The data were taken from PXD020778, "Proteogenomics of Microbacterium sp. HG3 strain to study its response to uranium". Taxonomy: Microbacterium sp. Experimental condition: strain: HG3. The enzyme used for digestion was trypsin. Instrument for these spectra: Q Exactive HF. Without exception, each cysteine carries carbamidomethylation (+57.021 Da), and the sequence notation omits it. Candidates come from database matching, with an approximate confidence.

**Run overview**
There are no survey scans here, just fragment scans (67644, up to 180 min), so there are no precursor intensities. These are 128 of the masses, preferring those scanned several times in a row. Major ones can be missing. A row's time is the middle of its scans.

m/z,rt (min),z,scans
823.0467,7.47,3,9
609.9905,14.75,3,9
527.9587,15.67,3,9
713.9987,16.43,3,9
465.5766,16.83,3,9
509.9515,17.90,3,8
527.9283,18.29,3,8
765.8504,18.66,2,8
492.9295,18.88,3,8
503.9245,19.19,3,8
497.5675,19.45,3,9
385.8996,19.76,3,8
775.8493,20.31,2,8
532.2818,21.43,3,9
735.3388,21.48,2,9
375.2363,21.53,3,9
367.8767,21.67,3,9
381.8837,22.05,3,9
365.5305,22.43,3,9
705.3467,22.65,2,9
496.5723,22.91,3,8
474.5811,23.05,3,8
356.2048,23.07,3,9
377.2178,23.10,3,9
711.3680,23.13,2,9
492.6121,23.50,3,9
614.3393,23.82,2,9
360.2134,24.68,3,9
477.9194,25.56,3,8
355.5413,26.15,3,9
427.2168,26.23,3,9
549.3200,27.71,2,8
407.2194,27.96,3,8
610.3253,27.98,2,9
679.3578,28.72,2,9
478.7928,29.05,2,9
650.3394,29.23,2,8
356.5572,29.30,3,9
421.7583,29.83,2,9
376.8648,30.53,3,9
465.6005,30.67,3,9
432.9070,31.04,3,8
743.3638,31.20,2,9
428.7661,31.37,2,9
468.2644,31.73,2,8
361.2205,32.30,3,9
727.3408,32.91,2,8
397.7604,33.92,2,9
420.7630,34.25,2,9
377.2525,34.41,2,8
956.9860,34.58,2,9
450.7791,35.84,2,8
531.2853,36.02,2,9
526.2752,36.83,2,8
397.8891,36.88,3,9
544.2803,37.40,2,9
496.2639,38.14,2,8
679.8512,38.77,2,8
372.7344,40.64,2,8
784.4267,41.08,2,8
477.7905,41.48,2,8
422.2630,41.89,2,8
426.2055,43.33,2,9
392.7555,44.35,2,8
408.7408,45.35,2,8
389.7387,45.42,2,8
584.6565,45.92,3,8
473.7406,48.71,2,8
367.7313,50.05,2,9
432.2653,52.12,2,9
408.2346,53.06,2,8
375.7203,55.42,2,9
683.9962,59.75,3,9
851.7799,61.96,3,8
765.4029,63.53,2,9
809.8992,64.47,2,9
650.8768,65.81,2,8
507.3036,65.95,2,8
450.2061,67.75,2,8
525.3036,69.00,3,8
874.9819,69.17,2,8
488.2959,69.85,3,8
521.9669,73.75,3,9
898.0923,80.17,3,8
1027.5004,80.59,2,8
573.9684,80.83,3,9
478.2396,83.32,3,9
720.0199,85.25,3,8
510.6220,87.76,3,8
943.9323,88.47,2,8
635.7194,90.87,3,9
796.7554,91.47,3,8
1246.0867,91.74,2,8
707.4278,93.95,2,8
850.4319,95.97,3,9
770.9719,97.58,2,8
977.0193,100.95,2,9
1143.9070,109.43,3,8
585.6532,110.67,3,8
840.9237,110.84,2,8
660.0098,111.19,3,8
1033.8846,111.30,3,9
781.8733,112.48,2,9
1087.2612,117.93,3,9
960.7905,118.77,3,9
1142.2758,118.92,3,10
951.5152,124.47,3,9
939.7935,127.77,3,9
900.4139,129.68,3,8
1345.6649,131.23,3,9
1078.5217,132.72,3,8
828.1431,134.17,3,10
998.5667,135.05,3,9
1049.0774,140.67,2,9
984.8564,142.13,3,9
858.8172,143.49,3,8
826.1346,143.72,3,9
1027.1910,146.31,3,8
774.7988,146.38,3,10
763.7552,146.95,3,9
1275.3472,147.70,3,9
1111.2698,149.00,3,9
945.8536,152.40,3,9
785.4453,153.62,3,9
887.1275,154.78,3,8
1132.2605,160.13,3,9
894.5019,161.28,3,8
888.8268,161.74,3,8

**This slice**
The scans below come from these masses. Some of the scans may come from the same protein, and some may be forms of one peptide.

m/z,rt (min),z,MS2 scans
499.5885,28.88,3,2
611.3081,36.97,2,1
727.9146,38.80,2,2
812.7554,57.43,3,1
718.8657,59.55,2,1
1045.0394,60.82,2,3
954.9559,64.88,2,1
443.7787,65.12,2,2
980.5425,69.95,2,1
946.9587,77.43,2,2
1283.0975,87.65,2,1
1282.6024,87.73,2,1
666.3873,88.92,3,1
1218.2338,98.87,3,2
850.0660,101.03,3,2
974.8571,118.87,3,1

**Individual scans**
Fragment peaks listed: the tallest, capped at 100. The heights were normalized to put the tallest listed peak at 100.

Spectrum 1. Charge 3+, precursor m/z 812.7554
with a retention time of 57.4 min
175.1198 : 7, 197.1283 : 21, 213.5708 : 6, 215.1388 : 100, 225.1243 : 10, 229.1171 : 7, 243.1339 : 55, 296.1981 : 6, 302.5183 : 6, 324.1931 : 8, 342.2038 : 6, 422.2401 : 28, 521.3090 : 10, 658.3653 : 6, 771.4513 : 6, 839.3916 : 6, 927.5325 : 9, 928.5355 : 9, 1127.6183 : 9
Interpreted peaks: 422.24: y4; 521.31: y5; 658.37: y6; 771.45: y7; 927.53: y9; 1127.62: y11; 243.13: b2; 342.20: b3; 225.12: b2-H2O; 324.19: b3-H2O; 215.14: a2; 229.12: internal VE; 928.54: y9 isotope
Matches:
  ELVESTLREHDAEGVIHVAGFK: 90%

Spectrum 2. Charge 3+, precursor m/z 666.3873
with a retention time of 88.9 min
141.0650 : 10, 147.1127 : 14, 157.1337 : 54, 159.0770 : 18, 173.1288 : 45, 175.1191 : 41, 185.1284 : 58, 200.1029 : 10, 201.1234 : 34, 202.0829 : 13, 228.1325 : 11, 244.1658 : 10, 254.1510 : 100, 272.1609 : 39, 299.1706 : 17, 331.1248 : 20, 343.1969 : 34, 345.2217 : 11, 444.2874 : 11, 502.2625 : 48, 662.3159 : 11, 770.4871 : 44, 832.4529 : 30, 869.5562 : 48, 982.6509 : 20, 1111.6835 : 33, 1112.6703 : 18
Interpreted peaks: nothing assigned
Matches: unidentified
A peptide near this m/z would explain some peaks: GTLAINSEVEIVGLRPTVK [z=3] - 147.11: y1; 159.08: b2; 272.16: b3; 343.20: b4; 770.49: y7; 869.56: y8; 1111.68: y10

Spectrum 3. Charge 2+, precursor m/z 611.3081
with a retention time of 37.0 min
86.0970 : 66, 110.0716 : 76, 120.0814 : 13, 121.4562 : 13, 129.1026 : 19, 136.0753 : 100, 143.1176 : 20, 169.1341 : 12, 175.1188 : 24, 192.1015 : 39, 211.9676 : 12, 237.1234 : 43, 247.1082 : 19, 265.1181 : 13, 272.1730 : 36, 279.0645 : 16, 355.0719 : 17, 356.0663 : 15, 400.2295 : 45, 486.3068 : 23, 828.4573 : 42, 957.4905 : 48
Interpreted peaks: 175.12: y1; 272.17: y2; 486.31: y4; 828.46: y7; 957.49: y8; 265.12: b2; 247.11: b2-H2O; 237.12: a2; 86.10: immonium L/I; 136.08: immonium Y
Matches:
  YTEDQVTLPR: 99%
Source protein: Sugar ABC transporter permease (MLI01_00580, A0A4Y4B5J1, Microbacterium maritypicum)

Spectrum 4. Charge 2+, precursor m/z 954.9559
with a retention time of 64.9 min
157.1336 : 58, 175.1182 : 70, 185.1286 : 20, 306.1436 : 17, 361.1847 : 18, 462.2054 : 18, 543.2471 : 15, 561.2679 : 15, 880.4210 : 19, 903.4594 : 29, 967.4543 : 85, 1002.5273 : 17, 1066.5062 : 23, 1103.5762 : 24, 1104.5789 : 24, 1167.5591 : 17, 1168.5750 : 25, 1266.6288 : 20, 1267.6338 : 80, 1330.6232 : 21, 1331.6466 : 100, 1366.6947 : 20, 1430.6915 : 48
Interpreted peaks: 175.12: y1; 361.18: y3; 880.42: y8; 967.45: y9; 1066.51: y10; 1167.56: y11; 1330.62: y12; 1266.63: y12-CH4SO; 462.21: b5-H2O; 561.27: b6-H2O; 306.14: internal TGF
Matches:
  SSTGFVYTVSTM[+15.9949]GITGER: 90%
Source protein: Tryptophan synthase alpha chain (trpA, A0AAJ5VEB7, Microbacterium maritypicum)

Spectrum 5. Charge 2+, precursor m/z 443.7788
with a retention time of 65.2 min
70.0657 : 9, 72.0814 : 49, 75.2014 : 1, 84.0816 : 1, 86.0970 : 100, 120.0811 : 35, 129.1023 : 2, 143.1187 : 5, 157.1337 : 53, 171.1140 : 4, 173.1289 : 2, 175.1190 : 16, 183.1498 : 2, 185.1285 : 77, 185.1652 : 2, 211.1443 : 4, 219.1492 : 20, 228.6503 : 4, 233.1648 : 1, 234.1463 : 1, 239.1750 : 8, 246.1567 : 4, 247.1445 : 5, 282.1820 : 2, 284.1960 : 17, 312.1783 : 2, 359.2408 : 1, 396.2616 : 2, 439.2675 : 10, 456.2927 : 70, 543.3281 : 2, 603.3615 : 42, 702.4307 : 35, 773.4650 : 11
Interpreted peaks: 175.12: y1; 246.16: y2; 359.24: y3; 456.29: y4; 228.65: y4^2; 603.36: y5; 702.43: y6; 773.47: y7; 185.13: b2; 284.20: b3; 439.27: y4-NH3; 157.13: a2; 143.12: internal AV-CO; 171.11: internal AV; 183.15: internal PL-CO; 211.14: internal PL; 219.15: internal VF-CO; 247.14: internal VF; 282.18: internal PLA; 70.07: immonium P; 72.08: immonium V; 86.10: immonium L/I; 120.08: immonium F
Matches:
  LAVFPLAR: 99%
Source protein: PH domain-containing protein (F6W70_12515, A0AAD3X2H9, Microbacterium maritypicum)

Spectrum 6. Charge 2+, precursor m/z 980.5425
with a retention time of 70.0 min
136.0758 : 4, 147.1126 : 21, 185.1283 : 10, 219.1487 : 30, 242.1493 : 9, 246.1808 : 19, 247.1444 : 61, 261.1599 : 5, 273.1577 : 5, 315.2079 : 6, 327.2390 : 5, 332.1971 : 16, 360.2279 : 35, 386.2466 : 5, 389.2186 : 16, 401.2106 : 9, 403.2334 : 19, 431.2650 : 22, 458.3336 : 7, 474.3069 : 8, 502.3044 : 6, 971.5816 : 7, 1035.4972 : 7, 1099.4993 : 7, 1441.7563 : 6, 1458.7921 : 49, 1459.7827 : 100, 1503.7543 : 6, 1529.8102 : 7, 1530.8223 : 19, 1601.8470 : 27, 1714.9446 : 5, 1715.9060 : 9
Interpreted peaks: 147.11: y1; 246.18: y2; 458.33: y4; 971.58: y8; 1458.79: y13; 1529.81: y14; 247.14: b2; 360.23: b3; 431.27: b4; 502.30: b5; 327.24: y3-H2O; 1441.76: y13-NH3; 219.15: a2; 474.31: a5; 185.13: internal LA; 261.16: internal FL; 332.20: internal FLA; 403.23: internal FLAA
Matches:
  VFLAAPTSSDERLDLVVK: 90%
Source protein: Tryptophan synthase alpha chain (trpA, A0AAJ5VEB7, Microbacterium maritypicum)

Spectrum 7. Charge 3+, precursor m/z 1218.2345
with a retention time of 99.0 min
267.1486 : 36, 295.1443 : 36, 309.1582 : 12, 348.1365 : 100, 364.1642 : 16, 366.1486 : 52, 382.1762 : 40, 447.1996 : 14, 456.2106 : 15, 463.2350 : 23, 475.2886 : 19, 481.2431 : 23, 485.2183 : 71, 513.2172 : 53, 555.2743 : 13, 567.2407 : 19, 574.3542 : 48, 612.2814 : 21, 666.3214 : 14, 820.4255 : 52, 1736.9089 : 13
Interpreted peaks: 475.29: y4; 574.35: y5; 820.43: y7; 366.15: b3; 513.22: b4; 612.28: b5; 348.14: b3-H2O; 267.15: internal FF-CO; 295.14: internal FF; 364.16: internal SFF-H2O; 382.18: internal SFF; 456.21: internal PTQE; 481.24: internal SFFV; 555.27: internal PTQEV
Matches:
  MSFFVQPTQEVYEGMVIGENSRADDMDVNITK at M+2: 50%
  MSFFVQPTEEVYEGMVIGENSRADDMDVNITK at M+1: 5%
  anything else: 45%
Source protein: Translational GTPase TypA (typA, A0ACD4B2Q7, Microbacterium maritypicum), if the peptide is right

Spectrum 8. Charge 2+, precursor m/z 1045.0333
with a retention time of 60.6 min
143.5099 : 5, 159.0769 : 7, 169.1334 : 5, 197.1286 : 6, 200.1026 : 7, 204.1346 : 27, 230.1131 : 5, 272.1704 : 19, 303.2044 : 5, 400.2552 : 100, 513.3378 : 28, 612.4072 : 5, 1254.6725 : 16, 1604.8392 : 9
Interpreted peaks: 204.13: y2; 303.20: y3; 400.26: y4; 513.34: y5; 612.41: y6; 159.08: b2; 230.11: b3; 169.13: internal PV-CO; 197.13: internal PV; 200.10: internal AQ
Matches:
  SAAQQSSGSGQQFNVVLPVGK: 90%
Source protein: PH domain-containing protein (F6W70_12515, A0AAD3X2H9, Microbacterium maritypicum)

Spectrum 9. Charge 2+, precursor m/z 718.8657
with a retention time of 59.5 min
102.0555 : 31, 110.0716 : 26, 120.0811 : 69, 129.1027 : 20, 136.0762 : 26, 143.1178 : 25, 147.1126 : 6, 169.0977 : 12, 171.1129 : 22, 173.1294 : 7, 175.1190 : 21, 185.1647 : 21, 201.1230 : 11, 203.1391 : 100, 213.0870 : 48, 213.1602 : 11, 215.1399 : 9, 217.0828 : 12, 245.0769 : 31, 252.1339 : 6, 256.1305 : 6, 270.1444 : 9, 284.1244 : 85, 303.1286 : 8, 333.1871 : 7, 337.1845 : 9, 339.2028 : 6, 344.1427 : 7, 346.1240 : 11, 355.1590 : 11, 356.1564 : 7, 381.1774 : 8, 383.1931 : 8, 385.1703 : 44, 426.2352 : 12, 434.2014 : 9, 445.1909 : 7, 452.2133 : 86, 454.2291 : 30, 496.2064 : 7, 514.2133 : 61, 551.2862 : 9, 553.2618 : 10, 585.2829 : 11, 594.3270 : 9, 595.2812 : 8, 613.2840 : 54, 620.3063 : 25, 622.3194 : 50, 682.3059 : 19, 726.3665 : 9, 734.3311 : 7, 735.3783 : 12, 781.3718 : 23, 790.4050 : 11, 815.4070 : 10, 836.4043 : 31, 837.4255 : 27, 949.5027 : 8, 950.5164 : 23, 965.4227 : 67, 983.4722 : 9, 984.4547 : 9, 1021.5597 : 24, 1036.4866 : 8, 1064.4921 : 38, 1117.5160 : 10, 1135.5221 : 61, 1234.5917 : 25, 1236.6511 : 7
Interpreted peaks: 203.14: y2; 815.41: y8; 171.11: b2; 383.19: b4; 454.23: b5; 551.29: b6; 622.32: b7; 790.41: b9; 1135.52: b12; 1234.59: b13; 1117.52: b12-H2O; 143.12: a2; 426.24: a5; 594.33: a7; 252.13: internal PAT-H2O; 270.14: internal PAT; 284.12: internal APD; 337.18: internal APAP; 344.14: internal DEV; 346.12: internal TDE; 355.16: internal APDA; 381.18: internal PDAP; 385.17: internal PATD; 445.19: internal TDEV; 452.21: internal PDAPA; 514.21: internal PATDE; 553.26: internal PAPATD; 613.28: internal PATDEV; 102.06: immonium E
Matches:
  VAPDAPAPATDEVIA: 99%

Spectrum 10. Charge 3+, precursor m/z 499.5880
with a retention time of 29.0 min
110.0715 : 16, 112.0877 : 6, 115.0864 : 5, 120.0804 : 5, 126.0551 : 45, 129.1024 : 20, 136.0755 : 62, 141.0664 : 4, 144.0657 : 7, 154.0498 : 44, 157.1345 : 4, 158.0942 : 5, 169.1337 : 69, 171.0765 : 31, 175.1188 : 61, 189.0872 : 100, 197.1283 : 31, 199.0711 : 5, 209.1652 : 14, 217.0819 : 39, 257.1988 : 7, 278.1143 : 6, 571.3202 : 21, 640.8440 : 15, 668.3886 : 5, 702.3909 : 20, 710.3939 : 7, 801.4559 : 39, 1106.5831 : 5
Interpreted peaks: 175.12: y1; 571.32: y5; 640.84: y11^2; 217.08: b2; 158.09: y1-NH3; 710.39: y6-NH3; 199.07: b2-H2O; 189.09: a2; 169.13: internal PV-CO; 197.13: internal PV; 278.11: internal GGY; 112.09: immonium R-NH3; 136.08: immonium Y
Matches:
  SEGGYYLRPVAER: 80%
  anything else: 20%

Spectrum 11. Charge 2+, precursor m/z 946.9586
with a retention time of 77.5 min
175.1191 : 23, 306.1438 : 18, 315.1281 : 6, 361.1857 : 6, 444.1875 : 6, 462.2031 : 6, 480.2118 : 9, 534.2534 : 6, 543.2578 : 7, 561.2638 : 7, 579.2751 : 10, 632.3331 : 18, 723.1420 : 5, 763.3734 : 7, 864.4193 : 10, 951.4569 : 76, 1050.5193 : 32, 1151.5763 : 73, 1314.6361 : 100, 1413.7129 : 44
Against scan 4, this peptide measures about 15.99 Da lighter. The peaks in common include that scan's y1 and y3. Moved by the same mass: scan 4's y8 to 864.42, y9 to 951.46, y10 to 1050.52, y11 to 1151.58, y12 to 1314.64.
Interpreted peaks: 175.12: y1; 361.19: y3; 632.33: y6; 763.37: y7; 864.42: y8; 951.46: y9; 1050.52: y10; 1151.58: y11; 1314.64: y12; 1413.71: y13; 480.21: b5; 579.28: b6; 315.13: b4-H2O; 462.20: b5-H2O; 561.26: b6-H2O; 306.14: internal TGF
Matches:
  SSTGFVYTVSTMGITGER: 99%
Source protein: Tryptophan synthase alpha chain (trpA, A0AAJ5VEB7, Microbacterium maritypicum)

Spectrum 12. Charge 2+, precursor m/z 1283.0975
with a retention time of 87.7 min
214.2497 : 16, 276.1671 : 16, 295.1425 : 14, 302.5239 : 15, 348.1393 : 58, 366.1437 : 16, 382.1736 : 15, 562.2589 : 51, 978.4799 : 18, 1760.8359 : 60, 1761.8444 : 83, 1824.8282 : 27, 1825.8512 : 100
Interpreted peaks: 562.26: y5; 978.48: y9; 1824.83: y16; 366.14: b3; 1760.84: y16-CH4SO; 348.14: b3-H2O; 1825.85: b16-CH4SO; 382.17: internal SFF; 1761.84: y16-CH4SO isotope
Matches:
  MSFFVQPTQEVYEGM[+15.9949]VIGENSR at M+1: 35%
  MSFFVQPTEEVYEGM[+15.9949]VIGENSR: 25%
  anything else: 40%
Source protein: Translational GTPase TypA (typA, A0ACD4B2Q7, Microbacterium maritypicum), if the peptide is right

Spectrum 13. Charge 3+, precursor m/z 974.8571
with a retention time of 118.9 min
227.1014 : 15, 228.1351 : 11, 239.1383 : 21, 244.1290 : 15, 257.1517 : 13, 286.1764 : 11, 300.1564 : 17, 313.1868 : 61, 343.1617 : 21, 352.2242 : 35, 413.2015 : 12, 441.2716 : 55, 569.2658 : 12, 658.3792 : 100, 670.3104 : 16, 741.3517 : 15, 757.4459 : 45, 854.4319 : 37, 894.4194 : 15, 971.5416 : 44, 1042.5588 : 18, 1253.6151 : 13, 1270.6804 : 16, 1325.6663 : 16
Interpreted peaks: 658.38: y6; 757.45: y7; 971.54: y9; 1270.68: y12; 313.19: b3; 227.10: internal PE; 228.14: internal AGV; 244.13: internal VGS; 286.18: internal SVV; 300.16: internal DLA; 343.16: internal AGVD; 413.20: internal VPES
Matches:
  AQLVGSMNAGVNGLIAGVDLADVVPESVVK: 60%
  anything else: 40%

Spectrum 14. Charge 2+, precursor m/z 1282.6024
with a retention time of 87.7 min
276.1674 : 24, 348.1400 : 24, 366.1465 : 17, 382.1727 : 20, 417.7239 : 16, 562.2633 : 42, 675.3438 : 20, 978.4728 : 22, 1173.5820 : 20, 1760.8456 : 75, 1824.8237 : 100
Interpreted peaks: 562.26: y5; 675.34: y6; 978.47: y9; 1824.82: y16; 366.15: b3; 1760.85: y16-CH4SO; 348.14: b3-H2O
Matches:
  MSFFVQPTQEVYEGM[+15.9949]VIGENSR: 60%
  anything else: 40%
Source protein: Translational GTPase TypA (typA, A0ACD4B2Q7, Microbacterium maritypicum), if the peptide is right

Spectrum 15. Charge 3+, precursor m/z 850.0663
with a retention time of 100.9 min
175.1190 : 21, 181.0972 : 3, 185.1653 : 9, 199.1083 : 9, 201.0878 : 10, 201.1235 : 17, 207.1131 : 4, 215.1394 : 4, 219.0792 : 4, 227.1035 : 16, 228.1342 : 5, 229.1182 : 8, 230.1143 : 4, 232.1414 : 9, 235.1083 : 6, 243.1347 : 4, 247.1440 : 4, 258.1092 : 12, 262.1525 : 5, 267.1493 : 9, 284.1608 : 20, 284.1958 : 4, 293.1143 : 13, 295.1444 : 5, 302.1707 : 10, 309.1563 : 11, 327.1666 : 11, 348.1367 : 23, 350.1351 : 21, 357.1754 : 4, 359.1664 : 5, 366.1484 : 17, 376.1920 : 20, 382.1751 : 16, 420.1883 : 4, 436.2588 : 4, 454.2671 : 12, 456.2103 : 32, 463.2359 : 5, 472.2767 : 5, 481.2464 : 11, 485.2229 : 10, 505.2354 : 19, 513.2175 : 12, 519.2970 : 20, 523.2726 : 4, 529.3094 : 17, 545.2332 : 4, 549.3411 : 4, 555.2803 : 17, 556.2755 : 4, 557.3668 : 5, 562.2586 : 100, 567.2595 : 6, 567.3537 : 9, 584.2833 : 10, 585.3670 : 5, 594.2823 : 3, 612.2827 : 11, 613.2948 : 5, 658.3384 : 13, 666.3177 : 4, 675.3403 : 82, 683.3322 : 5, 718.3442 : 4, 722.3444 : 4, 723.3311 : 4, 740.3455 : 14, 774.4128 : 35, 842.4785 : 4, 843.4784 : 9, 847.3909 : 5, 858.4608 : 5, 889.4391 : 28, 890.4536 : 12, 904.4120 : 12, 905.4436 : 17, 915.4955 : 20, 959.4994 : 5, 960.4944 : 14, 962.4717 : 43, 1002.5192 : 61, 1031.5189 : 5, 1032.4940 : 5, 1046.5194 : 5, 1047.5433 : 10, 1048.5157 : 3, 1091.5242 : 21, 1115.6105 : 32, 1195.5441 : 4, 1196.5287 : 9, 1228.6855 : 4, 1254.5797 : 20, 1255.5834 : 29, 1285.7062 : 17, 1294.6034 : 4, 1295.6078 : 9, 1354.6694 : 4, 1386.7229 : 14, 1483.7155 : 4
Interpreted peaks: 175.12: y1; 262.15: y2; 376.19: y3; 505.24: y4; 562.26: y5; 675.34: y6; 774.41: y7; 905.44: y8; 962.47: y9; 1091.52: y10; 1254.58: y11; 219.08: b2; 366.15: b3; 513.22: b4; 612.28: b5; 740.35: b6; 1195.54: b10; 1294.60: b11; 359.17: y3-NH3; 545.23: y5-NH3; 847.39: y15-H2O^2; 348.14: b3-H2O; 594.28: b5-H2O; 722.34: b6-H2O; 485.22: a4; 309.16: internal QPT-H2O; 327.17: internal QPT; 350.14: internal YEG; 357.18: internal QEV; 382.18: internal SFF; 456.21: internal PTQE; 481.25: internal SFFV; 555.28: internal PTQEV; 718.34: internal PTQEVY; 1255.58: y11 isotope
Matches:
  MSFFVQPTQEVYEGMVIGENSR: 99%
Source protein: Translational GTPase TypA (typA, A0ACD4B2Q7, Microbacterium maritypicum)

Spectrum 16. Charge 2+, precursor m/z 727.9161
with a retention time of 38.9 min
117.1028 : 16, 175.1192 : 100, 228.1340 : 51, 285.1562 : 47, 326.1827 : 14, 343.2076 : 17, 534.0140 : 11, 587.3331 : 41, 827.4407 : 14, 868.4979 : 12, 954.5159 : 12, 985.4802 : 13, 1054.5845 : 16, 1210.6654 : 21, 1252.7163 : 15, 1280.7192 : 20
Interpreted peaks: 175.12: y1; 343.21: y3; 587.33: y5; 228.13: b2; 285.16: b3; 868.50: b8; 1280.72: b12; 326.18: y3-NH3; 827.44: y7-NH3; 1054.58: y9-NH3; 1210.67: y11-NH3; 1252.72: a12
Matches:
  VQGVNLTRPFPAR: 90%
Source protein: PH domain-containing protein (F6W70_12515, A0AAD3X2H9, Microbacterium maritypicum)

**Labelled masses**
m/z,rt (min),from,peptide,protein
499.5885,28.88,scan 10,SEGGYYLRPVAER (uncertain),-
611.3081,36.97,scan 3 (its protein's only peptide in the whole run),YTEDQVTLPR,Sugar ABC transporter permease (A0A4Y4B5J1) (rests on one peptide)
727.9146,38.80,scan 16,VQGVNLTRPFPAR,PH domain-containing protein (A0AAD3X2H9)
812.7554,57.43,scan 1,ELVESTLREHDAEGVIHVAGFK,-
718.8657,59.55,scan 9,VAPDAPAPATDEVIA,-
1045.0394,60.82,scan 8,SAAQQSSGSGQQFNVVLPVGK,PH domain-containing protein (A0AAD3X2H9)
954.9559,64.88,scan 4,SSTGFVYTVSTM[+15.9949]GITGER,trpA
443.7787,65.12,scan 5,LAVFPLAR,PH domain-containing protein (A0AAD3X2H9)
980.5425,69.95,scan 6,VFLAAPTSSDERLDLVVK,trpA
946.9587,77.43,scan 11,SSTGFVYTVSTMGITGER,trpA
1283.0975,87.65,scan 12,MSFFVQPTQEVYEGM[+15.9949]VIGENSR at M+1 (only a guess),"typA, if the peptide is right"
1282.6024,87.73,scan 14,MSFFVQPTQEVYEGM[+15.9949]VIGENSR (uncertain),"typA, if the peptide is right"
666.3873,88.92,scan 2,not assigned,-
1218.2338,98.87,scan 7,MSFFVQPTQEVYEGMVIGENSRADDMDVNITK at M+2 (only a guess),"typA, if the peptide is right"
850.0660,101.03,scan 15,MSFFVQPTQEVYEGMVIGENSR,typA
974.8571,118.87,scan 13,AQLVGSMNAGVNGLIAGVDLADVVPESVVK (uncertain),-

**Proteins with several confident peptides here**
- Scans 4, 6 and 11: 2 peptides of Tryptophan synthase alpha chain (trpA, A0AAJ5VEB7, Microbacterium maritypicum). These scans cover residues 150-185 of its 267 residues.
- Scans 5, 8 and 16: 3 peptides of PH domain-containing protein (F6W70_12515, A0AAD3X2H9, Microbacterium maritypicum). These scans cover residues 146-158, 384-404 and 479-486 of its 681 residues.